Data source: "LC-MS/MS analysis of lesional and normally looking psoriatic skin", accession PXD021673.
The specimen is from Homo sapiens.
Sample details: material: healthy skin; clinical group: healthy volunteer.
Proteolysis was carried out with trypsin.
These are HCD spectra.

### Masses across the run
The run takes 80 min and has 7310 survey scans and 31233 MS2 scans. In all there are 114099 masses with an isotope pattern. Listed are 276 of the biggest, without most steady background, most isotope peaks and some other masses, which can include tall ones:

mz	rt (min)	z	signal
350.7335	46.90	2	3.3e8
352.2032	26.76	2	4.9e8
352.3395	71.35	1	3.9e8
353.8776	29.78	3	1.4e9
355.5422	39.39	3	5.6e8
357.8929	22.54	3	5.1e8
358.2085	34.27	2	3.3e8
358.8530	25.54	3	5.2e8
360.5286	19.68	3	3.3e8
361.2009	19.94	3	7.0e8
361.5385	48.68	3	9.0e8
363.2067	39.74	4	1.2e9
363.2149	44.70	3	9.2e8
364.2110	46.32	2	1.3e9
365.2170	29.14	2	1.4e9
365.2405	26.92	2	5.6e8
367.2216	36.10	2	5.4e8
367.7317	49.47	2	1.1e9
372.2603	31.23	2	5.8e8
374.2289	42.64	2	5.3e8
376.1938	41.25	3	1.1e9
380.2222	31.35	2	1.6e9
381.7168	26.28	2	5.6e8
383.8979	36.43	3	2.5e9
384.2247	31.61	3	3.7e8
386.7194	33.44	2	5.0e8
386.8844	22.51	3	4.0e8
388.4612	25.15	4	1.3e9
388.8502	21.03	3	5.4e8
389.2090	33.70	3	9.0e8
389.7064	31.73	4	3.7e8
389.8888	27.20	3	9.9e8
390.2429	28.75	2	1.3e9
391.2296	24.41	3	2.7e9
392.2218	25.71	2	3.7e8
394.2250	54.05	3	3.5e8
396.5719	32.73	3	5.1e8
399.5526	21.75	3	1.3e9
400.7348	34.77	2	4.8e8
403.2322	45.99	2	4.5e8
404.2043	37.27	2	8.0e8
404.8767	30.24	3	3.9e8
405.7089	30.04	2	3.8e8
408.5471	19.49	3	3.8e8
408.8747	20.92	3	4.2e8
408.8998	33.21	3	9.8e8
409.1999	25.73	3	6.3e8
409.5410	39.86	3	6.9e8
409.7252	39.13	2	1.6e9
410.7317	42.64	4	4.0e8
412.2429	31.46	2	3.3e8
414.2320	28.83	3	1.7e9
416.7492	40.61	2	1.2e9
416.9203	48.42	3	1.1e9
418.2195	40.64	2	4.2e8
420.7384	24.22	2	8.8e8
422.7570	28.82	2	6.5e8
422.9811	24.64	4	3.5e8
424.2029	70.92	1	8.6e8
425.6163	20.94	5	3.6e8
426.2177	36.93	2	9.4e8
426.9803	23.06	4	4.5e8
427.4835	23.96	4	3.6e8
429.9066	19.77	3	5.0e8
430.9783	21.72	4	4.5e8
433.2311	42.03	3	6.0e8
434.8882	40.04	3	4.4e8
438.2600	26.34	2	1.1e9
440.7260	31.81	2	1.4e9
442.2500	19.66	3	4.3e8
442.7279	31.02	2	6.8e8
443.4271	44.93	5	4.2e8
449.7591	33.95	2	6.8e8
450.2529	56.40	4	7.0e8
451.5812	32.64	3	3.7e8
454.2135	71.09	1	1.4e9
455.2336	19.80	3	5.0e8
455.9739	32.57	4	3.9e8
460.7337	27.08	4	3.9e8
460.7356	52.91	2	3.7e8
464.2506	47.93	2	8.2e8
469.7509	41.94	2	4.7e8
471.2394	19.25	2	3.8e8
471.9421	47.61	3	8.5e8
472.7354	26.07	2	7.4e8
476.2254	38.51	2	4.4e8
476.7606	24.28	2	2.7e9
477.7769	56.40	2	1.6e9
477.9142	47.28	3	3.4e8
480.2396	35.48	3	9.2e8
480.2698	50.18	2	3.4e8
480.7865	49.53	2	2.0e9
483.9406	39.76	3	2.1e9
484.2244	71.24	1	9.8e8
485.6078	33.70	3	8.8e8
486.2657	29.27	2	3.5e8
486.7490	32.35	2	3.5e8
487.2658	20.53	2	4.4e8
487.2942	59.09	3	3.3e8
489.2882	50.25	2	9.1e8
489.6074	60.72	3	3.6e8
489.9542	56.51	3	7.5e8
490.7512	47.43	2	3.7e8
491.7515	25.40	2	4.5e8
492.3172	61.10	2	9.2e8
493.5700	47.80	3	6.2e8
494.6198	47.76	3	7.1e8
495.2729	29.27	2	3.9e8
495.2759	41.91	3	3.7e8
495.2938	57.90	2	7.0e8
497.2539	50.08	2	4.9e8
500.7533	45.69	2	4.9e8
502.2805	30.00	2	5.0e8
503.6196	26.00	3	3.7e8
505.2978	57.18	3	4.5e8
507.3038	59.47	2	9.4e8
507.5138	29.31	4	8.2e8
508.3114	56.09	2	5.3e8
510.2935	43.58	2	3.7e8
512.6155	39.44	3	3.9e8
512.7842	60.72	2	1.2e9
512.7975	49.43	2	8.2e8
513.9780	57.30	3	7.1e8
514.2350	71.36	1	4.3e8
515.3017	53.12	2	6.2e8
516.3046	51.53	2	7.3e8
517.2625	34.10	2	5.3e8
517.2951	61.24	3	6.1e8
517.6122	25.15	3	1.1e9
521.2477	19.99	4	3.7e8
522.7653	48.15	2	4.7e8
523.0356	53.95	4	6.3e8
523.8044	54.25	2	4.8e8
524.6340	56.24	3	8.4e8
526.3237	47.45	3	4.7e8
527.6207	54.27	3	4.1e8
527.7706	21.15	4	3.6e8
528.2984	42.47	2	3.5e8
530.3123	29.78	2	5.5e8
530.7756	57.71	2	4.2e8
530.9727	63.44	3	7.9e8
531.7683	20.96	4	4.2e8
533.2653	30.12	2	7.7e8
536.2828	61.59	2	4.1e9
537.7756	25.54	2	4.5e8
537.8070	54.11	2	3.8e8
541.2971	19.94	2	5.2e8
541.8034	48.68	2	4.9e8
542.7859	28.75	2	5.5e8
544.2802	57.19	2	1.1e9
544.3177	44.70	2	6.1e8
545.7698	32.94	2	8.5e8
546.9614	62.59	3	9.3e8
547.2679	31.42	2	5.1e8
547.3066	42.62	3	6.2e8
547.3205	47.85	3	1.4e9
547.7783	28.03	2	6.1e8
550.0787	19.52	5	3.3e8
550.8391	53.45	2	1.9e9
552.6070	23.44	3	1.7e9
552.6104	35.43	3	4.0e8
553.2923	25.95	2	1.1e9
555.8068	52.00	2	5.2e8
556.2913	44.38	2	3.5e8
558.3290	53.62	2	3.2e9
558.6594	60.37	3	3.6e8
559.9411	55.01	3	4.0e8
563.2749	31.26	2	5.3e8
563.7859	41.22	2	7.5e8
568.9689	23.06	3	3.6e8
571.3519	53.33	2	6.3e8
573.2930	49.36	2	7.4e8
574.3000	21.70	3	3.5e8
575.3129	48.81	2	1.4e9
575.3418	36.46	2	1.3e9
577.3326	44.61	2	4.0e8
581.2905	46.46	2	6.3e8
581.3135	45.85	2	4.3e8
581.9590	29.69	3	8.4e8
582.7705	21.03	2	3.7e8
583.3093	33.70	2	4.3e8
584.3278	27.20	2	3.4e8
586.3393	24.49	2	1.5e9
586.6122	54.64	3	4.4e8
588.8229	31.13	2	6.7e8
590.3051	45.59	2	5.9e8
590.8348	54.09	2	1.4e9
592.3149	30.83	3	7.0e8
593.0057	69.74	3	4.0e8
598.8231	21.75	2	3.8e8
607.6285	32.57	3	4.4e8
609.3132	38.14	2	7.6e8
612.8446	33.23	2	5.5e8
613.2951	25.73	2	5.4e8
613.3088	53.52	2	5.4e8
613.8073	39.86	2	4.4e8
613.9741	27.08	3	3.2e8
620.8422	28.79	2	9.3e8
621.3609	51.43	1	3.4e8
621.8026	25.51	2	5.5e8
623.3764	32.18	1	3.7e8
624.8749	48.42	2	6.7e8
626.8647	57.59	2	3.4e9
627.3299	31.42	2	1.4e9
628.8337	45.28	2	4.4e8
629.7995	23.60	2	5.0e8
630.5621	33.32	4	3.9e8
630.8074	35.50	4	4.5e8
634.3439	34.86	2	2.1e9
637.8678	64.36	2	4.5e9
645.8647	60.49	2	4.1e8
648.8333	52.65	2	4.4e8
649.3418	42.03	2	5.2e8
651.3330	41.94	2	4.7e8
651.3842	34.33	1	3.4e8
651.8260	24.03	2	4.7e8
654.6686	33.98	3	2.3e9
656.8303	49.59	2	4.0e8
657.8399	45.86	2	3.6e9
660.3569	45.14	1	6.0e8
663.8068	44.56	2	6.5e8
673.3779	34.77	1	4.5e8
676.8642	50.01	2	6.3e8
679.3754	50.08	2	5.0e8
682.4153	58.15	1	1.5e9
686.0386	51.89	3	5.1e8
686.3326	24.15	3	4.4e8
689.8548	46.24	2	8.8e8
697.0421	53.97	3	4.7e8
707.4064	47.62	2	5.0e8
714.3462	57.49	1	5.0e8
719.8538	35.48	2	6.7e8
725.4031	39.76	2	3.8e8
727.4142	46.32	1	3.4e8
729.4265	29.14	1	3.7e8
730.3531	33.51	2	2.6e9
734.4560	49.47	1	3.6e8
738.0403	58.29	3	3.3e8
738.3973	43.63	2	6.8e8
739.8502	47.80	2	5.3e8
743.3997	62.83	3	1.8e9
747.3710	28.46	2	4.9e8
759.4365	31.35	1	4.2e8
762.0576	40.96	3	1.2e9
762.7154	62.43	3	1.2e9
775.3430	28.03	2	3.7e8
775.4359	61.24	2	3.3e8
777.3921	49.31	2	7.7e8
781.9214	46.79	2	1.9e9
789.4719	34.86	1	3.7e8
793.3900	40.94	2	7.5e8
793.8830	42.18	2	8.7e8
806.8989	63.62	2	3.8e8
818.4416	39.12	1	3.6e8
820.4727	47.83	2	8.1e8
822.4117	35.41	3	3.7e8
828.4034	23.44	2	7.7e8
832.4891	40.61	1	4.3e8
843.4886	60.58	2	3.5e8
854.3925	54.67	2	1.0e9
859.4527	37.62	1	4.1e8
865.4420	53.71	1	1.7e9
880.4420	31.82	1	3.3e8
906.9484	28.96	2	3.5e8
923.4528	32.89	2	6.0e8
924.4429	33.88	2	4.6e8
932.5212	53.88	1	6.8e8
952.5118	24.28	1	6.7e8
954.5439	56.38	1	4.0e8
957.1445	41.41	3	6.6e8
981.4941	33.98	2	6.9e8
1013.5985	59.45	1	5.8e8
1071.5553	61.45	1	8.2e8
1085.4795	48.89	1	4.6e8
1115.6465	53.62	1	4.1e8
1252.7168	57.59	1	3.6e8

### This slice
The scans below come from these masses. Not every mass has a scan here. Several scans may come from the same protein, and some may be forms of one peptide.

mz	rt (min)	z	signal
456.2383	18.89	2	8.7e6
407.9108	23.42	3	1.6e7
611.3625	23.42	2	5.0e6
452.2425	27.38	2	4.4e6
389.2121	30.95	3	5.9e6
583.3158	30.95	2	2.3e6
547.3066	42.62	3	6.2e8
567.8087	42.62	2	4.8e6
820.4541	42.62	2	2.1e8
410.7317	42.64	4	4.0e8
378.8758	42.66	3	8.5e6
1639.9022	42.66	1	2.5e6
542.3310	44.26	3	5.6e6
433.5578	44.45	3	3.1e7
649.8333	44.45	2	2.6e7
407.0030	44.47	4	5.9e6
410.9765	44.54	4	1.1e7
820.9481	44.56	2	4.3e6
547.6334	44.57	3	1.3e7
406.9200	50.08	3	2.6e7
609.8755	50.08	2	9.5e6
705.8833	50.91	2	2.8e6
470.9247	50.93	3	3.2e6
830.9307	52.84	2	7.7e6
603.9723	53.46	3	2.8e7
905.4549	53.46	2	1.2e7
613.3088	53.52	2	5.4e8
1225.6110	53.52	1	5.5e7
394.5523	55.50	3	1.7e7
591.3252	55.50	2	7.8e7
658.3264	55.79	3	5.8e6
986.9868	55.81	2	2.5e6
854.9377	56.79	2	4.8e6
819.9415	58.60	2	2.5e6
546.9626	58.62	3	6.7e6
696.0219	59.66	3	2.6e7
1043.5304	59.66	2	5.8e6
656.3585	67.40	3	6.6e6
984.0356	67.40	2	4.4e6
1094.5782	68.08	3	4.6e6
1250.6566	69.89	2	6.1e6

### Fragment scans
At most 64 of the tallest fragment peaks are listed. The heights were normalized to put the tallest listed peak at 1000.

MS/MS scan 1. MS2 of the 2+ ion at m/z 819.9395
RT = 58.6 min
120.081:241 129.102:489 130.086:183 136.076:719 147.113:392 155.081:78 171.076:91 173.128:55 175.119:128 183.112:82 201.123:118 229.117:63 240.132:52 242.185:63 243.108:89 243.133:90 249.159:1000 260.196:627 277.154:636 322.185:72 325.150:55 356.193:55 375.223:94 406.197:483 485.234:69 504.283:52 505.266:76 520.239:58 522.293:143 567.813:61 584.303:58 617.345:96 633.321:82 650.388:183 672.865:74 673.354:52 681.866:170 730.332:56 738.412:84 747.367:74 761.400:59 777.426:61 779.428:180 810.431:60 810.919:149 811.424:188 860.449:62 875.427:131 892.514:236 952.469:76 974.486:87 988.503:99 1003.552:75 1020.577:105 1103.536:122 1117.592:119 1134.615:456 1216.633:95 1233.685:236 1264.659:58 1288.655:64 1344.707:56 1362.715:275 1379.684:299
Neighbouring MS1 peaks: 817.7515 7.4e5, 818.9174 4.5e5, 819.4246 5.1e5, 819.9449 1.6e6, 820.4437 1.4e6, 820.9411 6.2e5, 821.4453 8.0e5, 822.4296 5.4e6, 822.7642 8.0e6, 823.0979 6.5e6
Interpretation: YLEVNQLEKFDIK
ID confidence: 0.99
Source protein: Lumican (LUM, P51884)
Assigned peaks: 120.08: Imm-F; 129.10: y1-18; 130.09: y1-17; 136.08: Imm-Y; 147.11: y1; 201.12: int. EV-28; 229.12: int. EV; 242.19: y2-18; 243.11: int. NQ; 243.13: int. LE; 249.16: a2; 260.20: y2; 277.15: b2; 356.19: int. NQL; 375.22: y3; 406.20: b3; 485.23: int. NQLE; 504.28: y4-18; 505.27: b4; 520.24: int. EKFD; 522.29: y4; 567.81: y9^2; 617.35: y10^2; 650.39: y5; 672.87: y11-18^2; 673.35: y11-17^2; 681.87: y11^2; 738.41: y12^2; 747.37: b6; 779.43: y6; 811.42: p-17^2; 860.45: b7; 892.51: y7; 1003.55: y8-17; 1020.58: y8; 1117.59: b9; 1134.62: y9; 1233.69: y10; 1264.66: b10; 1344.71: y11-18; 1362.72: y11; 1379.68: b11

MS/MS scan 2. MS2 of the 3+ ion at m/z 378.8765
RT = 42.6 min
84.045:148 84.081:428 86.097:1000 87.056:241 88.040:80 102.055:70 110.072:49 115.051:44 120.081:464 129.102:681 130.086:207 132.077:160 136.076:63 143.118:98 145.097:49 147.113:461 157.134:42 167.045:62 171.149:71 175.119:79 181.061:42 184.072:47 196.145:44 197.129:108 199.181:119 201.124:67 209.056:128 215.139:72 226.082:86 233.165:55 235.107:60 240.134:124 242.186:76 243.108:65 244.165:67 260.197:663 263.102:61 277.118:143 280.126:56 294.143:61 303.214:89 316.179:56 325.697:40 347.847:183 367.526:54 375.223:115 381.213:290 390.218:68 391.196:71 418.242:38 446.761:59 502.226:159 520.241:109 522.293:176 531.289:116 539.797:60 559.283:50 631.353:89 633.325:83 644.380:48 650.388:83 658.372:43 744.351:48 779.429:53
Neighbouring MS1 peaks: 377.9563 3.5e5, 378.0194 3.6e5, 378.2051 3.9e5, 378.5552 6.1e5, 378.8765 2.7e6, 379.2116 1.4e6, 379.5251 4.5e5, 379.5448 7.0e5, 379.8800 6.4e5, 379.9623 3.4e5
Relative to scan 1, the neutral mass is about 504.26 Da lighter. The peaks in common include that scan's y1, y2, y3, y4, y5 and y6. Shifted by that mass: that scan's b6 to 243.11 (b2 here).
Interpretation: NQLEKFDIK
ID confidence: 0.99
Source protein: Lumican (LUM, P51884)
Assigned peaks: 84.05: Imm-E-18; 84.08: Imm-K-17; 86.10: Imm-L/I; 87.06: a1; 88.04: Imm-D; 102.06: Imm-E; 120.08: Imm-F; 129.10: y1-18; 130.09: y1-17; 147.11: y1; 226.08: b2-17; 235.11: int. FD-28; 242.19: y2-18; 243.11: b2; 260.20: y2; 263.10: int. FD; 325.70: y5^2; 375.22: y3; 381.21: y6-18^2; 390.22: y6^2; 391.20: int. KFD; 446.76: y7^2; 520.24: int. EKFD; 522.29: y4; 650.39: y5; 779.43: y6

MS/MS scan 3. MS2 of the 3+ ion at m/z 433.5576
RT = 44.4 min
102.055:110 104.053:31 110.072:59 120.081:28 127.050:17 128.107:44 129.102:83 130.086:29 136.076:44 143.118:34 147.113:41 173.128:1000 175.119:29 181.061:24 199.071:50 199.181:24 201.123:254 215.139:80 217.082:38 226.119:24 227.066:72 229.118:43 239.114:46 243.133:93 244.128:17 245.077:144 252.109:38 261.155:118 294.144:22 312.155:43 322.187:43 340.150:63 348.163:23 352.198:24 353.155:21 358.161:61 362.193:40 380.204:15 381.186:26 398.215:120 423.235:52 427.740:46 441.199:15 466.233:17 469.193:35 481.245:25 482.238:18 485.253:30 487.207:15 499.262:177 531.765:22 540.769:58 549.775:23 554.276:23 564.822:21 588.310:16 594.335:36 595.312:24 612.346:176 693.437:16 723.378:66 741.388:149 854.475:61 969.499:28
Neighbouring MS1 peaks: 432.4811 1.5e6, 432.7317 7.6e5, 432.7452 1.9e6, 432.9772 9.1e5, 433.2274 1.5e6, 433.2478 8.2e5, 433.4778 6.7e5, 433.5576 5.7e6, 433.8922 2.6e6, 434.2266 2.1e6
Interpretation: SLEDLQ(deam)LTHNK
ID confidence: 0.99
Source protein: Lumican (LUM, P51884)
Assigned peaks: 102.06: Imm-E; 110.07: Imm-H; 129.10: y1-18; 130.09: y1-17; 147.11: y1; 173.13: a2; 201.12: b2; 215.14: int. LT; 217.08: int. ED-28; 227.07: int. ED-18; 229.12: int. DL; 239.11: int. TH; 243.13: int. LE; 244.13: y2-17; 245.08: int. ED; 252.11: int. HN; 261.16: y2; 312.16: b3-18; 340.15: int. LED-18; 352.20: int. LTH; 353.16: int. THN; 358.16: int. LED; 362.19: y6-18^2; 380.20: y3-18; 381.19: y3-17; 398.22: y3; 427.74: y7^2; 482.24: y4-17; 485.25: y8^2; 487.21: int. EDLQ(deam); 499.26: y4; 540.77: y9-18^2; 549.78: y9^2; 594.34: y5-18; 612.35: y5; 723.38: y6-18; 741.39: y6; 854.48: y7; 969.50: y8

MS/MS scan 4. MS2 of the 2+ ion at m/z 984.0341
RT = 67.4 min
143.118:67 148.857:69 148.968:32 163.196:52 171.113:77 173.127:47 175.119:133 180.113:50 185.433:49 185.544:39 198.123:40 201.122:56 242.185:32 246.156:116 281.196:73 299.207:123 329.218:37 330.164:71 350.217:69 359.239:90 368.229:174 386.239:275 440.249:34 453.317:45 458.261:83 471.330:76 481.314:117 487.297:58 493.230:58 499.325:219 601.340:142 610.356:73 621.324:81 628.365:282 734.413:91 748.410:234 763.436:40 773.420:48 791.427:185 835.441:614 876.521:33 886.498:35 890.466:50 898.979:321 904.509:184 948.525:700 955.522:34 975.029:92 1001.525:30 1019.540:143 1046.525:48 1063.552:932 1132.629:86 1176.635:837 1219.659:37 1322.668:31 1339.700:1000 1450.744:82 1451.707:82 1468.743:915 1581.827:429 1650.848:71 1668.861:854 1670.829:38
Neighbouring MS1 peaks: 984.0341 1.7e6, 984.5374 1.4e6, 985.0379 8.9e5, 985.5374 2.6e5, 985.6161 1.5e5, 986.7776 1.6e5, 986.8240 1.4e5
Interpretation: GLKSLEYLDLSFNQIAR
ID confidence: 0.99
Source protein: Lumican (LUM, P51884)
Assigned peaks: 143.12: a2; 171.11: b2; 173.13: int. SL-28; 175.12: y1; 201.12: int. SL; 242.19: int. LK; 246.16: y2; 281.20: b3-18; 299.21: b3; 329.22: int. LKS; 330.16: int. SLE; 359.24: y3; 368.23: b4-18; 386.24: b4; 458.26: int. KSLE; 471.33: a5; 481.31: b5-18; 487.30: y4; 493.23: int. SLEY; 499.33: b5; 601.34: y5; 610.36: b6-18; 628.37: b6; 748.41: y6; 763.44: a7; 773.42: b7-18; 791.43: b7; 835.44: y7; 876.52: a8; 886.50: b8-18; 890.47: y15-17^2; 898.98: y15^2; 904.51: b8; 948.53: y8; 955.52: y16^2; 975.03: p-18^2; 1001.53: b9-18; 1019.54: b9; 1046.53: y9-17; 1063.55: y9; 1132.63: b10; 1176.64: y10; 1219.66: b11; 1322.67: y11-17; 1339.70: y11; 1450.74: y12-18; 1451.71: y12-17; 1468.74: y12; 1581.83: y13; 1650.85: y14-18; 1668.86: y14

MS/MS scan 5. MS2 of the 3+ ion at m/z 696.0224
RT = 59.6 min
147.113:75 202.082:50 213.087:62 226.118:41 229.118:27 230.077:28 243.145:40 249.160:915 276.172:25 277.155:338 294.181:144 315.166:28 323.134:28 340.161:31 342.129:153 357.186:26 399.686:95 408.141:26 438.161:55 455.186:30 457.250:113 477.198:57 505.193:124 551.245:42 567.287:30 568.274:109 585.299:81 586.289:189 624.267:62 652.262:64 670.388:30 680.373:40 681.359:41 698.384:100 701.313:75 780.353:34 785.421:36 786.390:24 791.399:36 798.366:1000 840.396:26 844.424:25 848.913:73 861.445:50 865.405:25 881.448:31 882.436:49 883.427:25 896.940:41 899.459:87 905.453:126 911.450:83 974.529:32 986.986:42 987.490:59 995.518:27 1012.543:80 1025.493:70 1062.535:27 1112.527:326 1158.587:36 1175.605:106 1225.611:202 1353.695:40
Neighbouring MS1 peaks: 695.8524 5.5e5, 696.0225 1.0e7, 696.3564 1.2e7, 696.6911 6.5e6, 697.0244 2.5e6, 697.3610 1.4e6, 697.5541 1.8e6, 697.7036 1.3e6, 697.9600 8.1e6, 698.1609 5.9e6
Interpretation: LYLDNNKISNIPDEYFK
ID confidence: 0.99
Source protein: Lumican (LUM, P51884)
Assigned peaks: 147.11: y1; 202.08: int. SN; 213.09: int. PD; 229.12: int. LD; 230.08: int. DN; 243.15: int. NK; 249.16: a2; 276.17: y2-18; 277.16: b2; 294.18: y2; 315.17: int. ISN; 342.13: int. PDE; 357.19: int. NNK; 399.69: y6^2; 408.14: int. DEY; 505.19: int. PDEY; 568.27: y4-18; 586.29: y4; 652.26: int. PDEYF; 701.31: y5; 780.35: y6-18; 791.40: y13^2; 798.37: y6; 840.40: y14-17^2; 844.42: b7-17; 848.91: y14^2; 861.45: b7; 896.94: b15^2; 905.45: y15^2; 911.45: y7; 974.53: b8; 986.99: y16^2; 987.49: y16^2+i; 1025.49: y8; 1112.53: y9; 1158.59: b10-17; 1175.61: b10; 1225.61: y10; 1353.70: y11

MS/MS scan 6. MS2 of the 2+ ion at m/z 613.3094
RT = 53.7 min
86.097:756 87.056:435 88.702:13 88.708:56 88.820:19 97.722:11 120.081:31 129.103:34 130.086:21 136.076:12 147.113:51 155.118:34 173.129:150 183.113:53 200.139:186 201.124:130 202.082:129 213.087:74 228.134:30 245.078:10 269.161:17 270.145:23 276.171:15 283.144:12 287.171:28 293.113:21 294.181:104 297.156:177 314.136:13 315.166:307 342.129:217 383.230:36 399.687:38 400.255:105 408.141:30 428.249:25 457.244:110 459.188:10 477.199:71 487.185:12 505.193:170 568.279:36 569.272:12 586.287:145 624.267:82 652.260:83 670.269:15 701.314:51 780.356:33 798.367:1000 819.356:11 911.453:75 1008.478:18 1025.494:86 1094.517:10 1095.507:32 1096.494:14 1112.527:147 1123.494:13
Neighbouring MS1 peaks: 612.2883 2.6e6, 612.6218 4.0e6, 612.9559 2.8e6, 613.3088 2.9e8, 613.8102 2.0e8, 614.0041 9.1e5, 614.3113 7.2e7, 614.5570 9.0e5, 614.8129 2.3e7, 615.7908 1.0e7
Compared with scan 5, this peptide measures about 860.44 Da lighter. The peaks in common include that scan's y2, y4, y5, y6, y6^2, y7, y8 and y9. Shifted by that mass: that scan's b10 to 315.17 (b3 here).
Interpretation: ISNIPDEYFK
ID confidence: 0.99
Source protein: Lumican (LUM, P51884)
Assigned peaks: 86.10: Imm-L/I; 87.06: Imm-N; 120.08: Imm-F; 129.10: y1-18; 130.09: y1-17; 136.08: Imm-Y; 147.11: y1; 173.13: a2; 183.11: b2-18; 200.14: int. NI-28; 201.12: b2; 202.08: int. SN; 213.09: int. PD; 228.13: int. NI; 245.08: int. DE; 276.17: y2-18; 287.17: a3; 293.11: int. EY; 294.18: y2; 297.16: b3-18; 315.17: b3; 342.13: int. PDE; 399.69: y6^2; 400.26: a4; 408.14: int. DEY; 428.25: b4; 457.24: y3; 505.19: int. PDEY; 568.28: y4-18; 586.29: y4; 652.26: int. PDEYF; 701.31: y5; 780.36: y6-18; 798.37: y6; 911.45: y7; 1025.49: y8; 1094.52: y9-18; 1095.51: y9-17; 1112.53: y9

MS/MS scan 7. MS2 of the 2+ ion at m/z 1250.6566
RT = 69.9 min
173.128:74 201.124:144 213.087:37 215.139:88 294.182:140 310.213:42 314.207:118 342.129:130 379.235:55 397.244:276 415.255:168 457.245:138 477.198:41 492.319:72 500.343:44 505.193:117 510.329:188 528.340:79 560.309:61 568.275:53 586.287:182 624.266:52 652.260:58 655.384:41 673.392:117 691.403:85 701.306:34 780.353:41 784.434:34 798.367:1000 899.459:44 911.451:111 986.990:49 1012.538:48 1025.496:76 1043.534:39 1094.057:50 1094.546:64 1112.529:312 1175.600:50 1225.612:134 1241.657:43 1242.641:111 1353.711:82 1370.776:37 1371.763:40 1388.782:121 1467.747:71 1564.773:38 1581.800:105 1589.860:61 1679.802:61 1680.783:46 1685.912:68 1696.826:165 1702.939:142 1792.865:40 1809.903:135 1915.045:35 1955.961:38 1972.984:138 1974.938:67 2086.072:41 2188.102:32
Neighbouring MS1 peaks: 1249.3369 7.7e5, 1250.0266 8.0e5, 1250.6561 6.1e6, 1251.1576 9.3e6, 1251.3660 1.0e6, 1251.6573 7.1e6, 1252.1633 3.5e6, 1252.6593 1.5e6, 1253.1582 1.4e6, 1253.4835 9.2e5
Relative to scan 5, the neutral mass is about 414.25 Da heavier. The peaks in common include that scan's y4, y6, y7, y8, y9, y10, y11 and y16^2. Moved by the same mass: scan 5's b2 to 691.40 (b6 here), b8 to 1388.78 (b12 here), b10 to 1589.86 (b14 here).
Interpretation: SLLTLYLDNNKISNIPDEYFK
ID confidence: 0.99
Source protein: Lumican (LUM, P51884)
Assigned peaks: 173.13: a2; 201.12: b2; 213.09: int. PD; 215.14: int. LT; 294.18: y2; 314.21: b3; 342.13: int. PDE; 397.24: b4-18; 415.26: b4; 457.25: y3; 500.34: a5; 505.19: int. PDEY; 510.33: b5-18; 528.34: b5; 568.28: y4-18; 586.29: y4; 652.26: int. PDEYF; 673.39: b6-18; 691.40: b6; 780.35: y6-18; 798.37: y6; 911.45: y7; 986.99: y16^2; 1025.50: y8; 1043.53: y17^2; 1094.06: y18^2; 1112.53: y9; 1225.61: y10; 1241.66: p-18^2; 1353.71: y11; 1370.78: b12-18; 1371.76: b12-17; 1388.78: b12; 1467.75: y12; 1564.77: y13-17; 1581.80: y13; 1589.86: b14; 1679.80: y14-17; 1685.91: b15-17; 1696.83: y14; 1702.94: b15; 1792.87: y15-17; 1809.90: y15; 1955.96: y16-17; 1972.98: y16; 2086.07: y17

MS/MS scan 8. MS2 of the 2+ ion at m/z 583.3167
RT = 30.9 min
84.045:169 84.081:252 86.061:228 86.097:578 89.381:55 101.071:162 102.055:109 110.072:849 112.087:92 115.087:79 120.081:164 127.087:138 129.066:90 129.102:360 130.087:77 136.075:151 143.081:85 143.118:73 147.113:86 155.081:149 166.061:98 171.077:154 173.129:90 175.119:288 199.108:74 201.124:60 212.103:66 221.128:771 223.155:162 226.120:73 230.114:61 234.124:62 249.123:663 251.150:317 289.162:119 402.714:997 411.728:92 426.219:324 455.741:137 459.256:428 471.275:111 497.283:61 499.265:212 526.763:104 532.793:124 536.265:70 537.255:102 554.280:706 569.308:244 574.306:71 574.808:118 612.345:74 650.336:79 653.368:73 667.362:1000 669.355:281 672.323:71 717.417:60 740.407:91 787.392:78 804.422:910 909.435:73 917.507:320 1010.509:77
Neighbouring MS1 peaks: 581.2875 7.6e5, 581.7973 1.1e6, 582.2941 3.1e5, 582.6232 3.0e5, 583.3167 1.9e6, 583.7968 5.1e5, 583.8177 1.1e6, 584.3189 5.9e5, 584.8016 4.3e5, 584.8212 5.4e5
Interpretation: TFIHLQHNR
ID confidence: 0.99
Source protein: Lumican (LUM, P51884)
Assigned peaks: 84.05: Imm-Q-17; 86.10: Imm-L/I; 101.07: Imm-Q; 110.07: Imm-H; 112.09: Imm-R-17; 120.08: Imm-F; 175.12: y1; 221.13: a2; 223.16: int. IH-28; 249.12: b2; 251.15: int. IH; 289.16: y2; 402.71: y6^2; 426.22: y3; 459.26: y7^2; 499.27: b4; 532.79: y8^2; 536.27: y4-18; 537.26: y4-17; 554.28: y4; 574.31: p-18^2; 612.35: b5; 650.34: y5-17; 667.36: y5; 740.41: b6; 787.39: y6-17; 804.42: y6; 917.51: y7

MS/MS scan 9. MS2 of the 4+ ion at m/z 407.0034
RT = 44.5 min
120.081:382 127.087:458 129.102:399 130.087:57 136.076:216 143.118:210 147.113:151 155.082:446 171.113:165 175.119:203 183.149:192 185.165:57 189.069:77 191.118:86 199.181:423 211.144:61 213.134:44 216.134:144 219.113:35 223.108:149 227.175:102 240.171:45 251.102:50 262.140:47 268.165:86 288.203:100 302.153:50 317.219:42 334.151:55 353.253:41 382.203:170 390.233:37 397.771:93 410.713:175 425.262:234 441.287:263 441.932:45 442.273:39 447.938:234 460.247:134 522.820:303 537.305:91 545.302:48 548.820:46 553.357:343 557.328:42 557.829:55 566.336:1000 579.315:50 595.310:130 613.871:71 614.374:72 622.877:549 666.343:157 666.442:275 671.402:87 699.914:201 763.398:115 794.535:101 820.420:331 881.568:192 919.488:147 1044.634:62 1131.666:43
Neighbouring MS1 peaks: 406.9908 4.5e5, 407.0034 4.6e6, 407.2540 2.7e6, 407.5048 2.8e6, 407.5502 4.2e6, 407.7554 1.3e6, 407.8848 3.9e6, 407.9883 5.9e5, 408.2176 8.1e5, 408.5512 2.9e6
Interpretation: ILGPLSYSKIKHLR
ID confidence: 0.99
Source protein: Lumican (LUM, P51884)
Assigned peaks: 127.09: int. GP-28; 136.08: Imm-Y; 143.12: int. LG-28; 155.08: int. GP; 171.11: int. LG; 175.12: y1; 183.15: int. PL-28; 199.18: a2; 211.14: int. PL; 213.13: y3^2; 216.13: int. SK; 223.11: int. SY-28; 227.18: b2; 251.10: int. SY; 268.17: int. LGP; 288.20: y2; 397.77: y6^2; 425.26: y3; 441.29: y7^2; 447.94: y11^3; 522.82: y8^2; 553.36: y4; 557.33: y9-18^2; 557.83: y9-18^2+i; 566.34: y9^2; 613.87: y10-18^2; 614.37: y10-18^2+i; 622.88: y10^2; 666.44: y5; 671.40: y11^2; 699.91: y12^2; 794.54: y6; 881.57: y7; 1044.63: y8; 1131.67: y9

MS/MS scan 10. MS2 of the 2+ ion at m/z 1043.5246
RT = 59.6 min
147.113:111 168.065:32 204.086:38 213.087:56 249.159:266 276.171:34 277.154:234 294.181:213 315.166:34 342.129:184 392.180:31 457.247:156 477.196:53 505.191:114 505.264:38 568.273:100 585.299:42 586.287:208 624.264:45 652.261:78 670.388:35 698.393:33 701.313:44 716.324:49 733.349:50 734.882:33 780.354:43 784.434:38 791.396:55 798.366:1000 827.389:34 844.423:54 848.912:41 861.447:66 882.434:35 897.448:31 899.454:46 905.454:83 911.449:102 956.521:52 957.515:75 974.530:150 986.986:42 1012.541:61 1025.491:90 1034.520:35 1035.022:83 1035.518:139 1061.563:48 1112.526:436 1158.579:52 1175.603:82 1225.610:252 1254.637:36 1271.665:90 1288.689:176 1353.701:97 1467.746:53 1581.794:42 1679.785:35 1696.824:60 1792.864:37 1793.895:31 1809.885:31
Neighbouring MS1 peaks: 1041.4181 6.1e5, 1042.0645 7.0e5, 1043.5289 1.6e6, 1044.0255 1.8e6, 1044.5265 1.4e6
Same neutral mass as scan 5, in a different charge state and at about the same time. Recurring here: that scan's y8, y9, y10, y11, y13^2, y14^2, y15^2 and y16^2.
Interpretation: LYLDNNKISNIPDEYFK
ID confidence: 0.99
Source protein: Lumican (LUM, P51884)
Assigned peaks: 147.11: y1; 213.09: int. PD; 249.16: a2; 276.17: y2-18; 277.15: b2; 294.18: y2; 315.17: int. ISN; 342.13: int. PDE; 392.18: int. YLD; 457.25: y3; 505.19: int. PDEY; 505.26: b4; 568.27: y4-18; 586.29: y4; 652.26: int. PDEYF; 701.31: y5; 716.32: b6-17; 733.35: b6; 780.35: y6-18; 791.40: y13^2; 798.37: y6; 844.42: b7-17; 848.91: y14^2; 861.45: b7; 905.45: y15^2; 911.45: y7; 956.52: b8-18; 974.53: b8; 986.99: y16^2; 1025.49: y8; 1034.52: p-18^2; 1035.02: p-17^2; 1035.52: p-17^2+i; 1061.56: b9; 1112.53: y9; 1158.58: b10-17; 1175.60: b10; 1225.61: y10; 1271.67: b11-17; 1288.69: b11; 1353.70: y11; 1467.75: y12; 1581.79: y13; 1679.79: y14-17; 1696.82: y14; 1792.86: b15; 1809.89: y15

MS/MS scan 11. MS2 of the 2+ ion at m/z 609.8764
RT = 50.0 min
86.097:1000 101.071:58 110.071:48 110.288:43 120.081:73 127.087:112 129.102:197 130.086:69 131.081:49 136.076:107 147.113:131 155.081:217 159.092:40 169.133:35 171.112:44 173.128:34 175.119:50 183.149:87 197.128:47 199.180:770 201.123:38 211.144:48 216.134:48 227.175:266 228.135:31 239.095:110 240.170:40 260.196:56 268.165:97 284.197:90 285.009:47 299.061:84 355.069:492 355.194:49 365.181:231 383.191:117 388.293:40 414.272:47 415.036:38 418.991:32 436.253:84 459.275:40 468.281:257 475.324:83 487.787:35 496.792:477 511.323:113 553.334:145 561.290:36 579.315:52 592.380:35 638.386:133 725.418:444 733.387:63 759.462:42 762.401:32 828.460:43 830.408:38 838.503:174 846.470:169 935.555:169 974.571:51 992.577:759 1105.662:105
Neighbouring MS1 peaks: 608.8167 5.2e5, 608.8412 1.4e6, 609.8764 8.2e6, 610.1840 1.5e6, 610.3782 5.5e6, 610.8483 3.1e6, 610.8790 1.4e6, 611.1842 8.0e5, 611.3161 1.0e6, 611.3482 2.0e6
Compared with scan 9, the neutral mass is about 406.25 Da lighter. The peaks in common include that scan's b2. Shifted by that mass: that scan's y4 to 147.11 (y1 here), y5 to 260.20 (y2 here), y6 to 388.29 (y3 here), y7 to 475.32 (y4 here), y8 to 638.39 (y5 here).
Interpretation: ILGPLSYSKIK
ID confidence: 0.99
Source protein: Lumican (LUM, P51884)
Assigned peaks: 86.10: Imm-L/I; 127.09: int. GP-28; 129.10: y1-18; 130.09: y1-17; 136.08: Imm-Y; 147.11: y1; 155.08: int. GP; 171.11: int. LG; 173.13: int. LS-28; 183.15: int. PL-28; 199.18: a2; 201.12: int. LS; 211.14: int. PL; 216.13: int. SK; 227.18: b2; 260.20: y2; 268.17: int. LGP; 284.20: b3; 355.19: int. GPLS; 388.29: y3; 459.28: y8-18^2; 468.28: y8^2; 475.32: y4; 487.79: y9-18^2; 496.79: y9^2; 553.33: y10^2; 638.39: y5; 725.42: y6; 838.50: y7; 935.56: y8; 974.57: y9-18; 992.58: y9; 1105.66: y10

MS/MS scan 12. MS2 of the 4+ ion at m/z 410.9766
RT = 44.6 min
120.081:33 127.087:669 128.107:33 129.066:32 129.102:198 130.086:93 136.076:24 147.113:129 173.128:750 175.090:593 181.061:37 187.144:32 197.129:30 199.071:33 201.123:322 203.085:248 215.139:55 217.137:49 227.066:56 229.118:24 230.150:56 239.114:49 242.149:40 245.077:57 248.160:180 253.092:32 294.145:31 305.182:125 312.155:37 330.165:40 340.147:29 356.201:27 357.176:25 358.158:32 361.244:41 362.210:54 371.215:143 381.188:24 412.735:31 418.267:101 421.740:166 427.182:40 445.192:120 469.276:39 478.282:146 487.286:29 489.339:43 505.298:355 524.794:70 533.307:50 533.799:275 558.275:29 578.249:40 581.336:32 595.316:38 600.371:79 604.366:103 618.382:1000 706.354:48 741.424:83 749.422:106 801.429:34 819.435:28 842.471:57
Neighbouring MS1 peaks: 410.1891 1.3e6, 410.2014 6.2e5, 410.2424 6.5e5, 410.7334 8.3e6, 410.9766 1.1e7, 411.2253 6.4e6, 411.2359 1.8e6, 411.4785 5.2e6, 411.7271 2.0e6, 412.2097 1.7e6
Interpretation: SLEDLQLTHN(deam)KITK
ID confidence: 0.99
Source protein: Lumican (LUM, P51884)
Assigned peaks: 129.10: y1-18; 130.09: y1-17; 147.11: y1; 173.13: a2; 201.12: b2; 230.15: y2-18; 248.16: y2; 312.16: b3-18; 330.17: b3; 340.15: int. LED-18; 357.18: int. DLQ; 358.16: int. LED; 361.24: y3; 362.21: y6-18^2; 371.22: y6^2; 381.19: int. HN(deam)K; 412.74: y7-18^2; 421.74: y7^2; 427.18: b4-18; 445.19: b4; 469.28: y8-18^2; 478.28: y8^2; 489.34: y4; 533.31: y9-18^2; 533.80: y9-17^2; 558.28: b5; 604.37: y5; 741.42: y6; 842.47: y7

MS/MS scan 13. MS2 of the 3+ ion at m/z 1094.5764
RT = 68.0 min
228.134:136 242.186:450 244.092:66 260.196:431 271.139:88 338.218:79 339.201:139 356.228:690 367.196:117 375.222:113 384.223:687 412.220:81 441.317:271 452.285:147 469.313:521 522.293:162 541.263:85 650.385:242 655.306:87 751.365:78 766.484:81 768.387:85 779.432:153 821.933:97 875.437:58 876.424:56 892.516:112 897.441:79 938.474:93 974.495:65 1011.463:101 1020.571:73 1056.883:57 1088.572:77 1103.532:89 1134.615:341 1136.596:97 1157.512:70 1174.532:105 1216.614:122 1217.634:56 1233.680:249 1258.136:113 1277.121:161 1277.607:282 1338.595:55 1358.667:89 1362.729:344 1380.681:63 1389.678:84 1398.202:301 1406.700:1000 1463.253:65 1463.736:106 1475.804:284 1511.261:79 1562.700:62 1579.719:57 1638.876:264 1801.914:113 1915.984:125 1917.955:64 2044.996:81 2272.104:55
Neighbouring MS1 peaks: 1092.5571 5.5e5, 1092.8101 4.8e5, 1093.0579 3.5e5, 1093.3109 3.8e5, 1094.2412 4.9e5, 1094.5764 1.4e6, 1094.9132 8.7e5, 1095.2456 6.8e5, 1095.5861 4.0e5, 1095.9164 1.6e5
Interpretation: LKNIPTVNENLENYYLEVNQLEKFDIK at M+1
ID confidence: 0.99
Source protein: Lumican (LUM, P51884)
Assigned peaks: 228.13: int. NI; 242.19: b2; 244.09: int. NE; 260.20: y2; 338.22: b3-18; 339.20: b3-17; 356.23: b3; 375.22: y3; 412.22: int. PTVN; 441.32: a4; 452.29: b4-17; 469.31: b4; 522.29: y4; 541.26: int. PTVNE; 650.39: y5; 655.31: int. PTVNEN; 766.48: b7; 779.43: y6; 821.93: b14^2; 892.52: y7; 1020.57: y8; 1088.57: p-17^3; 1134.62: y9; 1136.60: y18^2; 1233.68: y10; 1258.14: y20^2; 1362.73: y11; 1398.20: y23-17^2; 1406.70: y23^2; 1463.25: y24^2; 1475.80: y12; 1511.26: b25^2; 1638.88: y13; 1801.91: y14; 1915.98: y15; 2045.00: y16

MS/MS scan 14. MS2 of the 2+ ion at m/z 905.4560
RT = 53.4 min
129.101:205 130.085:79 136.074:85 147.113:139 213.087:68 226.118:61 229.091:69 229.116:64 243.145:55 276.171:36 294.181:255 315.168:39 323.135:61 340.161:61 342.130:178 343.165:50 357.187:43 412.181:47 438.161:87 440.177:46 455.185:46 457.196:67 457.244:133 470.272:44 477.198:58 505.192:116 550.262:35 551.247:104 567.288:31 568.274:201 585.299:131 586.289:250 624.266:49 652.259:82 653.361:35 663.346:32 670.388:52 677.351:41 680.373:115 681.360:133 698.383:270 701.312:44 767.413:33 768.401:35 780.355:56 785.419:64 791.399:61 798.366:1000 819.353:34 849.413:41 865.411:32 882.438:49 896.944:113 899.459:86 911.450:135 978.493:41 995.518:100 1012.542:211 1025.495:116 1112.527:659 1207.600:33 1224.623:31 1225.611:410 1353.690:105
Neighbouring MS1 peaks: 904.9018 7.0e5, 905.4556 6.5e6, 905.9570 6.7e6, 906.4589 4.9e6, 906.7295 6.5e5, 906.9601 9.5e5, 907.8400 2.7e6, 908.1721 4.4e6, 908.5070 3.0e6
Relative to scan 10, this peptide measures about 276.14 Da lighter. The peaks in common include scan 10's y4, y5, y6, y7, y8, y9, y10 and y13^2. Moved by the same mass: scan 10's b7 to 585.30 (b5 here), b8 to 698.38 (b6 here), b9 to 785.42 (b7 here), b10 to 899.46 (b8 here), b11 to 1012.54 (b9 here).
Interpretation: LDNNKISNIPDEYFK
ID confidence: 0.99
Source protein: Lumican (LUM, P51884)
Assigned peaks: 129.10: y1-18; 130.09: y1-17; 136.07: Imm-Y; 147.11: y1; 213.09: int. PD; 229.09: int. NN; 229.12: b2; 243.15: int. NK; 276.17: y2-18; 294.18: y2; 315.17: a3; 342.13: int. PDE; 343.17: b3; 357.19: int. NNK; 440.18: b4-17; 457.24: y3; 470.27: int. NNKI; 505.19: int. PDEY; 567.29: b5-18; 568.27: b5-17; 585.30: b5; 586.29: y4; 652.26: int. PDEYF; 670.39: a6; 677.35: y11^2; 680.37: b6-18; 681.36: b6-17; 698.38: b6; 701.31: y5; 780.36: y6-18; 785.42: b7; 791.40: y13^2; 798.37: y6; 882.44: b8-17; 896.94: p-17^2; 899.46: b8; 911.45: y7; 995.52: b9-17; 1012.54: b9; 1025.50: y8; 1112.53: y9; 1207.60: b11-17; 1224.62: b11; 1225.61: y10

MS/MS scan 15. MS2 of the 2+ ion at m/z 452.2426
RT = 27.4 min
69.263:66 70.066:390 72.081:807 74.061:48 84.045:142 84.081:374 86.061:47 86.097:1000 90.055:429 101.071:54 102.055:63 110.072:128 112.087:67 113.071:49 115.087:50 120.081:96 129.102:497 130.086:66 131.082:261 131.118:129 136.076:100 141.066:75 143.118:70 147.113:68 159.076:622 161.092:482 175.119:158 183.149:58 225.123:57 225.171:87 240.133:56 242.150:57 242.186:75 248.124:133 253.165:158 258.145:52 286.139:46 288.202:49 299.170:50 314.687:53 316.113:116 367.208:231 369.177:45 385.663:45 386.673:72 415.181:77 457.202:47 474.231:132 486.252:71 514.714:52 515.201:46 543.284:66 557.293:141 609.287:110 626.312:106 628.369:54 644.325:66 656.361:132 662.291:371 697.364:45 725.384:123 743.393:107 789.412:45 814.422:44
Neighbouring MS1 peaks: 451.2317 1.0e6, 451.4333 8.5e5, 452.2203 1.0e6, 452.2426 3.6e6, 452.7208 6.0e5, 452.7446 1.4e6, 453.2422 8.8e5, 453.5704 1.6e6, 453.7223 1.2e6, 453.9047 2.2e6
Interpretation: LKEDAVSAA
ID confidence: 0.99
Source protein: Lumican (LUM, P51884)
Assigned peaks: 72.08: Imm-V; 84.05: Imm-E-18; 84.08: Imm-K-17; 86.10: Imm-L/I; 90.06: y1; 102.06: Imm-E; 131.08: int. SA-28; 141.07: int. SA-18; 159.08: int. SA; 161.09: y2; 240.13: int. KE-18; 242.19: b2; 248.12: y3; 258.15: int. KE; 286.14: int. DAV; 316.11: int. EDA; 415.18: int. EDAV; 486.25: b4; 557.29: b5; 628.37: a6; 656.36: b6; 725.38: b7-18; 743.39: b7; 814.42: b8

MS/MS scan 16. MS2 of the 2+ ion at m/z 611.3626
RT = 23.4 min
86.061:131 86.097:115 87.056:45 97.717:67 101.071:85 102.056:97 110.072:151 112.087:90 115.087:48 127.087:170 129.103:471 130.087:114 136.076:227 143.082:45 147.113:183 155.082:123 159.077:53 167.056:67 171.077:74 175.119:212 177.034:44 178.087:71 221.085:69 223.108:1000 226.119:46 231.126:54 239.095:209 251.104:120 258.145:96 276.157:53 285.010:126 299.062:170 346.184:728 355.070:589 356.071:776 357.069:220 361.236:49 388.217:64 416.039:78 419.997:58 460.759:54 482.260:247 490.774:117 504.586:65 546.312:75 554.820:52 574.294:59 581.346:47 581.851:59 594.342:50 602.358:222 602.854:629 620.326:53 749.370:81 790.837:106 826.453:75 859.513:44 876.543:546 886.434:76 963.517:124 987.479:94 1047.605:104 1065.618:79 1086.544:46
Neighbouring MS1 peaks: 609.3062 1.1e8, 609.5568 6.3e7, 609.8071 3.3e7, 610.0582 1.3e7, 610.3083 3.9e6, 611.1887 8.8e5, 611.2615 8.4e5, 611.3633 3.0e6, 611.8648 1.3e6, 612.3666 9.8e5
Interpretation: IKHLRLDGNR
ID confidence: 0.99
Source protein: Lumican (LUM, P51884)
Assigned peaks: 86.10: Imm-L/I; 87.06: Imm-N; 110.07: Imm-H; 112.09: Imm-R-17; 175.12: y1; 346.18: y3; 361.24: b3-18; 482.26: y8-17^2; 490.77: y8^2; 546.31: y9-17^2; 554.82: y9^2; 574.29: y5; 602.36: p-18^2; 602.85: p-17^2; 826.45: y7-17; 859.51: b7-17; 876.54: b7; 963.52: y8-17; 1047.61: b9

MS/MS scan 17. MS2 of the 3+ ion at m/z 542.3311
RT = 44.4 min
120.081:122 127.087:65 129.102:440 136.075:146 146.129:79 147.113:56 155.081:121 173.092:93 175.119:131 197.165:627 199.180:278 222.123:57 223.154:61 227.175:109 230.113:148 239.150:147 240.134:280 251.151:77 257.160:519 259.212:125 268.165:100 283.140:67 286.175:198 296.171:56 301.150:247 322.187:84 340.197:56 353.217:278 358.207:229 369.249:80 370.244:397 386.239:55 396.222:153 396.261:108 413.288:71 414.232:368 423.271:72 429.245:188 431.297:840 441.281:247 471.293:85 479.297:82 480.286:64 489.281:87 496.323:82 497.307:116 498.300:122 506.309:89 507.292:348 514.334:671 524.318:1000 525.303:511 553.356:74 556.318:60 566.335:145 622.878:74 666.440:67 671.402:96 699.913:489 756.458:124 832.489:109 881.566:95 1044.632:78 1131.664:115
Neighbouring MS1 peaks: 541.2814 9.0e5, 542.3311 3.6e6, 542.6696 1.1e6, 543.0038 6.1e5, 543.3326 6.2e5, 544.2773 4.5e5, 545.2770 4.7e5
The same neutral mass as scan 9, at another charge and at about the same time. The peaks in common include scan 9's y5, y7, y8, y9, y9^2, y10^2, y11^2 and y12^2.
Interpretation: ILGPLSYSKIKHLR
ID confidence: 0.90
Source protein: Lumican (LUM, P51884)
Assigned peaks: 136.08: Imm-Y; 175.12: y1; 199.18: a2; 227.18: b2; 480.29: b9^2; 553.36: y4; 566.34: y9^2; 622.88: y10^2; 666.44: y5; 671.40: y11^2; 699.91: y12^2; 756.46: y13^2; 881.57: y7; 1044.63: y8; 1131.66: y9

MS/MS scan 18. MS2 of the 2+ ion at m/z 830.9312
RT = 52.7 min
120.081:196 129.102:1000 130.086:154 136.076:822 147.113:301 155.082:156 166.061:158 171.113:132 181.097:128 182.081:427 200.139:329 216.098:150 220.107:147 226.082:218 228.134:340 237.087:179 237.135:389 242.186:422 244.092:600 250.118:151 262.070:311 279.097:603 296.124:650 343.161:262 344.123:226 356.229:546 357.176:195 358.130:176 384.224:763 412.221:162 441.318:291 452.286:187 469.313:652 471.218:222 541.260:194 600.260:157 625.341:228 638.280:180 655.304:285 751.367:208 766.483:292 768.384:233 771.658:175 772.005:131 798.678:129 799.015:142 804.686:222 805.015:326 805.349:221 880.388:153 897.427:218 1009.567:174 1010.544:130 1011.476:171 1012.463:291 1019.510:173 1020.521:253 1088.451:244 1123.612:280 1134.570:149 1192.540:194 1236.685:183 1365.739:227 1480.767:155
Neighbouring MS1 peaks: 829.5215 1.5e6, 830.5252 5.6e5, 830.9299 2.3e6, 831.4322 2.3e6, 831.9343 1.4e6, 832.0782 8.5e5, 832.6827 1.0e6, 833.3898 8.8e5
Interpretation: LKNIPTVNENLENY
ID confidence: 0.98
Source protein: Lumican (LUM, P51884)
Assigned peaks: 136.08: Imm-Y; 182.08: y1; 242.19: b2; 279.10: y2-17; 296.12: y2; 343.16: int. VNE; 356.23: b3; 357.18: int. ENL; 412.22: int. PTVN; 441.32: a4; 452.29: b4-17; 469.31: b4; 471.22: int. NENL; 541.26: int. PTVNE; 655.30: int. PTVNEN; 766.48: b7; 1009.57: b9; 1123.61: b10; 1192.54: y10; 1236.69: b11; 1365.74: b12

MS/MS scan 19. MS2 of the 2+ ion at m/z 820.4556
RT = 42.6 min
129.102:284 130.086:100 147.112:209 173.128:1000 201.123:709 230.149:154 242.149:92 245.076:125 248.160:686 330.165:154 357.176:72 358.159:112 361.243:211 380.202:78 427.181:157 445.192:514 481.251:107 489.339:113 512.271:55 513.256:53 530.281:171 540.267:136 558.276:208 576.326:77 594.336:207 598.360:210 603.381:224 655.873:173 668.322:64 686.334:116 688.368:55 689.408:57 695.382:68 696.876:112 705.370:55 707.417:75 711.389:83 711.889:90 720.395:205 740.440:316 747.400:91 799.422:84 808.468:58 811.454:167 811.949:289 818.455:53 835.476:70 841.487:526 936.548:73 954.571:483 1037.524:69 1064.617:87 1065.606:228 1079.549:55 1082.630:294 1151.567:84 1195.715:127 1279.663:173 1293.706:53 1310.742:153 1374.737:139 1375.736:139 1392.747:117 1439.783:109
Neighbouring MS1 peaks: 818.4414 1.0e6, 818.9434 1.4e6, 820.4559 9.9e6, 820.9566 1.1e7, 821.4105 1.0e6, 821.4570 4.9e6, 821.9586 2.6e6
Compared with scan 12, this peptide measures about 0.98 Da lighter. The peaks in common include that scan's b2, b3, b4, b5, y1, y2, y3 and y4. Shifted by that mass: scan 12's y5 to 603.38, y6 to 740.44, y7 to 841.49.
Interpretation: SLEDLQLTHNKITK
ID confidence: 0.99
Source protein: Lumican (LUM, P51884)
Assigned peaks: 129.10: y1-18; 130.09: y1-17; 147.11: y1; 173.13: a2; 201.12: b2; 230.15: y2-18; 242.15: int. LQ; 245.08: int. ED; 248.16: y2; 330.17: b3; 357.18: int. DLQ; 358.16: int. LED; 361.24: y3; 380.20: int. HNK; 427.18: b4-18; 445.19: b4; 481.25: int. THNK; 489.34: y4; 530.28: a5; 540.27: b5-18; 558.28: b5; 598.36: y10^2; 603.38: y5; 655.87: y11^2; 668.32: b6-18; 686.33: b6; 688.37: b12-17^2; 696.88: b12^2; 711.39: y12-18^2; 711.89: y12-18^2+i; 720.40: y12^2; 740.44: y6; 747.40: b13^2; 799.42: b7; 811.45: p-18^2; 811.95: p-18^2+i; 841.49: y7; 954.57: y8; 1037.52: b9; 1064.62: y9-18; 1065.61: y9-17; 1082.63: y9; 1151.57: b10; 1195.72: y10; 1279.66: b11; 1293.71: y11-17; 1310.74: y11; 1374.74: b12-18; 1375.74: b12-18+i; 1392.75: b12; 1439.78: y12

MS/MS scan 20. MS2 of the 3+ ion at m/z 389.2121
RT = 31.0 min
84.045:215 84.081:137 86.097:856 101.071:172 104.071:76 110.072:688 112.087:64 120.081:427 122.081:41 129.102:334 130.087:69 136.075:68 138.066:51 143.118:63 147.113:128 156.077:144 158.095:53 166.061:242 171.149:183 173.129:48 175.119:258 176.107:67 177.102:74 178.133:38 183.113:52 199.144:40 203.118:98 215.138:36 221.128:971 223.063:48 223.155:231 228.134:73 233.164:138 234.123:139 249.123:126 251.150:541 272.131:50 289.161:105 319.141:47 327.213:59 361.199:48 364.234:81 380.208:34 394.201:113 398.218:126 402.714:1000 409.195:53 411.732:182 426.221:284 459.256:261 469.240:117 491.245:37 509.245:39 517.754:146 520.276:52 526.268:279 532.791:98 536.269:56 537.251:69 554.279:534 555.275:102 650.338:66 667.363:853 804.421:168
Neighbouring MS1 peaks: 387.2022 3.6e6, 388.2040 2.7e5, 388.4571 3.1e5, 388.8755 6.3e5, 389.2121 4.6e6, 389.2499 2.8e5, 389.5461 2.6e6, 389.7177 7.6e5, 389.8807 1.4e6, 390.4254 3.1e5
Same neutral mass as scan 8, in a different charge state and at about the same time. The peaks in common include scan 8's y2, y3, y4, y5, y6, y6^2, y7^2 and y8^2.
Interpretation: TFIHLQHNR
ID confidence: 0.99
Source protein: Lumican (LUM, P51884)
Assigned peaks: 84.05: Imm-Q-17; 86.10: Imm-L/I; 101.07: Imm-Q; 110.07: Imm-H; 112.09: Imm-R-17; 120.08: Imm-F; 158.10: y1-17; 175.12: y1; 221.13: a2; 223.16: int. IH-28; 249.12: b2; 251.15: int. IH; 289.16: y2; 364.23: int. IHL; 394.20: y6-17^2; 398.22: int. FIH; 402.71: y6^2; 409.20: y3-17; 426.22: y3; 459.26: y7^2; 532.79: y8^2; 536.27: y4-18; 537.25: y4-17; 554.28: y4; 650.34: y5-17; 667.36: y5; 804.42: y6

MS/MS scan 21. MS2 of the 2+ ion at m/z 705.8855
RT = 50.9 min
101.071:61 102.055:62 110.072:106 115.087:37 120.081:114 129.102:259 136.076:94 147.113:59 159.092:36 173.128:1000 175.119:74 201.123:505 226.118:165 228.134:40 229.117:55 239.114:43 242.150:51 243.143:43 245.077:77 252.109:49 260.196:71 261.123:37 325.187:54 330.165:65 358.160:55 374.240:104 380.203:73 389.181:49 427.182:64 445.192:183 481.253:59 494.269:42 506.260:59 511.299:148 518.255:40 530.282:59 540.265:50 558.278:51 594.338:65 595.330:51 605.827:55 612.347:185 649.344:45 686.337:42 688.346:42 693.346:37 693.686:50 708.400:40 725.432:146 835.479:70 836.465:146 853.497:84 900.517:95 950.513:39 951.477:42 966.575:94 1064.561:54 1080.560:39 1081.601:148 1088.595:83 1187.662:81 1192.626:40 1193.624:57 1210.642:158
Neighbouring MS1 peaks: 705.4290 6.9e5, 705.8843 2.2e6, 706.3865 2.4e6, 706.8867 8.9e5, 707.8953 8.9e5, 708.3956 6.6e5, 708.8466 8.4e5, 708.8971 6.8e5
Relative to scan 19, the neutral mass is about 229.14 Da lighter. Shared peaks include scan 19's b2, b3, b4, b5 and b6. Moved by the same mass: scan 19's y4 to 260.20 (y2 here), y5 to 374.24 (y3 here), y6 to 511.30 (y4 here), y7 to 612.35 (y5 here), y8 to 725.43 (y6 here).
Interpretation: SLEDLQLTHNKI
ID confidence: 0.99
Source protein: Lumican (LUM, P51884)
Assigned peaks: 101.07: Imm-Q; 102.06: Imm-E; 110.07: Imm-H; 173.13: a2; 201.12: b2; 229.12: int. DL; 239.11: int. TH; 242.15: int. LQ; 243.14: int. NK; 245.08: int. ED; 252.11: int. HN; 260.20: y2; 330.17: b3; 358.16: int. LED; 374.24: y3; 380.20: int. HNK; 427.18: b4-18; 445.19: b4; 481.25: int. THNK; 494.27: y4-17; 511.30: y4; 530.28: a5; 540.27: b5-18; 558.28: b5; 594.34: y5-18; 605.83: y10^2; 612.35: y5; 686.34: b6; 708.40: y6-17; 725.43: y6; 835.48: y7-18; 836.47: y7-17; 853.50: y7; 966.58: y8; 1081.60: y9; 1192.63: y10-18; 1193.62: y10-17; 1210.64: y10

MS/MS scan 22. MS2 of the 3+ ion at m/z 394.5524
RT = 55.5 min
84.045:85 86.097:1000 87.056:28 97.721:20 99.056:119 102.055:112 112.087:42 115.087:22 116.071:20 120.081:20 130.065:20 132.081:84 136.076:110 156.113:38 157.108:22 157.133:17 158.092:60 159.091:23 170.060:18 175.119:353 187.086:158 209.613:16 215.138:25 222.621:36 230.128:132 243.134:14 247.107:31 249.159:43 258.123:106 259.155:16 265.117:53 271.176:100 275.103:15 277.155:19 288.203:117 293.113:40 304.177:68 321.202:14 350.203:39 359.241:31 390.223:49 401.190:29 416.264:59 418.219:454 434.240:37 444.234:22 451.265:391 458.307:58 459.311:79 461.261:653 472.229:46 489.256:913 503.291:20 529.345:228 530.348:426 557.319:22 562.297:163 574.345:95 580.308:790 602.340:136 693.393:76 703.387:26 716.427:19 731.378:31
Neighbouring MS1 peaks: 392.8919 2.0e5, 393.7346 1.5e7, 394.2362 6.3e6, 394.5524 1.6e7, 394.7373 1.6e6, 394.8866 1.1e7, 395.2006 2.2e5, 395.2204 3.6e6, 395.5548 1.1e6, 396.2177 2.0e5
Interpretation: RFNALQ(deam)YLR
ID confidence: 0.99
Source protein: Lumican (LUM, P51884)
Assigned peaks: 86.10: Imm-L/I; 87.06: Imm-N; 112.09: Imm-R-17; 120.08: Imm-F; 136.08: Imm-Y; 157.11: y1-18; 158.09: y1-17; 175.12: y1; 209.61: b3^2; 215.14: int. LQ(deam)-28; 243.13: int. LQ(deam); 249.16: int. YL-28; 265.12: int. Q(deam)Y-28; 271.18: y2-17; 277.16: int. YL; 288.20: y2; 293.11: int. Q(deam)Y; 304.18: b2; 390.22: a3; 401.19: b3-17; 418.22: b3; 434.24: y3-17; 451.27: y3; 461.26: a4; 472.23: b4-17; 489.26: b4; 562.30: y4-18; 574.35: a5; 580.31: y4; 602.34: b5; 693.39: y5; 703.39: a6; 731.38: b6

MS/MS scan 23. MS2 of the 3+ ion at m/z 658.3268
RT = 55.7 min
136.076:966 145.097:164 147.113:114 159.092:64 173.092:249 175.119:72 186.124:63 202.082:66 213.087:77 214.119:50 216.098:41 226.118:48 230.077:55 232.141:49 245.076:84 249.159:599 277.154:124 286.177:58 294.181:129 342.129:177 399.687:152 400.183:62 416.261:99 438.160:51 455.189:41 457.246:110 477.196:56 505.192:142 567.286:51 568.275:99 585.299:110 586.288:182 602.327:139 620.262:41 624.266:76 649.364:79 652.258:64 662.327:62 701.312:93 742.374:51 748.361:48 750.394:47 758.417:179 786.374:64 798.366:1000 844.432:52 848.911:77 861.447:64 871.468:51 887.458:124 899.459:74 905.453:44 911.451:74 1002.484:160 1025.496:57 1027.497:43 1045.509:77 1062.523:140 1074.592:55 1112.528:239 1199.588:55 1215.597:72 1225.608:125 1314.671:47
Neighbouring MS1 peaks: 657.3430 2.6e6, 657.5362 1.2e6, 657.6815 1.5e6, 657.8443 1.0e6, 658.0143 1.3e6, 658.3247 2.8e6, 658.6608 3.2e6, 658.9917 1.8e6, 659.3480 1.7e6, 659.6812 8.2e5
Against scan 10, the neutral mass is about 113.08 Da lighter. Shared peaks include that scan's y5, y6, y7, y8, y9, y10, y14^2 and y15^2. Shifted by that mass: scan 10's b6 to 620.26 (b5 here), b7 to 748.36 (b6 here), b8 to 861.45 (b7 here), b10 to 1062.52 (b9 here).
Interpretation: YLDNNKISNIPDEYFK
ID confidence: 0.99
Source protein: Lumican (LUM, P51884)
Assigned peaks: 136.08: Imm-Y; 147.11: y1; 202.08: int. SN; 213.09: int. PD; 230.08: int. DN; 245.08: int. DE; 249.16: a2; 277.15: b2; 294.18: y2; 342.13: int. PDE; 399.69: y6^2; 457.25: y3; 505.19: int. PDEY; 568.28: y4-18; 586.29: y4; 620.26: b5; 652.26: int. PDEYF; 701.31: y5; 748.36: b6; 798.37: y6; 848.91: y14^2; 861.45: b7; 905.45: y15^2; 911.45: y7; 1025.50: y8; 1062.52: b9; 1112.53: y9; 1225.61: y10

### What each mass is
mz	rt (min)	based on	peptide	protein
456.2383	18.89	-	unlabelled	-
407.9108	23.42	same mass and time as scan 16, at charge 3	IKHLRLDGNR	LUM
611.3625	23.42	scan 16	IKHLRLDGNR	LUM
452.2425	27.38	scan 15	LKEDAVSAA	LUM
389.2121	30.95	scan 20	TFIHLQHNR	LUM
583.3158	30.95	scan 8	TFIHLQHNR	LUM
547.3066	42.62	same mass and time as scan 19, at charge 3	SLEDLQLTHNKITK	LUM
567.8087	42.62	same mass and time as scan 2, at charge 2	NQLEKFDIK	LUM
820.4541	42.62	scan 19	SLEDLQLTHNKITK	LUM
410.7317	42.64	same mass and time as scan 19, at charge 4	SLEDLQLTHNKITK	LUM
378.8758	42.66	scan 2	NQLEKFDIK	LUM
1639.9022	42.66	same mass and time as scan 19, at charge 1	SLEDLQLTHNKITK	LUM
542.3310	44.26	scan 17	ILGPLSYSKIKHLR	LUM
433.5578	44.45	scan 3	SLEDLQ(deam)LTHNK	LUM
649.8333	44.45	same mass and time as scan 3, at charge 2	SLEDLQ(deam)LTHNK	LUM
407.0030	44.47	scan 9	ILGPLSYSKIKHLR	LUM
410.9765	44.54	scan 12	SLEDLQLTHN(deam)KITK	LUM
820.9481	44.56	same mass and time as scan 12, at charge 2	SLEDLQLTHN(deam)KITK	LUM
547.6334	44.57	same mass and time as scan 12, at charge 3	SLEDLQLTHN(deam)KITK	LUM
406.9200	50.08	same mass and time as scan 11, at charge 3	ILGPLSYSKIK	LUM
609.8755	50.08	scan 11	ILGPLSYSKIK	LUM
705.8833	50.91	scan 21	SLEDLQLTHNKI	LUM
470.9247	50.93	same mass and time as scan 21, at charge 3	SLEDLQLTHNKI	LUM
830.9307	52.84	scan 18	LKNIPTVNENLENY	LUM
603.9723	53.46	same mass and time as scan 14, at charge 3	LDNNKISNIPDEYFK	LUM
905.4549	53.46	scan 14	LDNNKISNIPDEYFK	LUM
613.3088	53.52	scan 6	ISNIPDEYFK	LUM
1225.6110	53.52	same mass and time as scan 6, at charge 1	ISNIPDEYFK	LUM
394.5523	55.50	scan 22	RFNALQ(deam)YLR	LUM
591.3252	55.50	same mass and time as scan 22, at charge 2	RFNALQ(deam)YLR	LUM
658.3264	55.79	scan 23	YLDNNKISNIPDEYFK	LUM
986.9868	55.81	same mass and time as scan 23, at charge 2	YLDNNKISNIPDEYFK	LUM
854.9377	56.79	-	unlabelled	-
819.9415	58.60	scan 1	YLEVNQLEKFDIK	LUM
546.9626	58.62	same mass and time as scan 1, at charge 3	YLEVNQLEKFDIK	LUM
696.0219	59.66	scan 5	LYLDNNKISNIPDEYFK	LUM
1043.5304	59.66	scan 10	LYLDNNKISNIPDEYFK	LUM
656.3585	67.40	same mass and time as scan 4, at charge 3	GLKSLEYLDLSFNQIAR	LUM
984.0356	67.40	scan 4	GLKSLEYLDLSFNQIAR	LUM
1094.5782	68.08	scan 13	LKNIPTVNENLENYYLEVNQLEKFDIK at M+1	LUM
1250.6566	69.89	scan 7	SLLTLYLDNNKISNIPDEYFK	LUM

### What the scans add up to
- Scans 1, 2, 3, 4, 5, 6, 7, 8, 9, 10, 11, 12, 13, 14, 15, 16, 17, 18, 19, 20, 21, 22 and 23: 19 peptides of Lumican (LUM, P51884). These scans cover residues 138-151, 162-179, 182-198, 206-235, 266-292 and 297-315 of its 338 residues.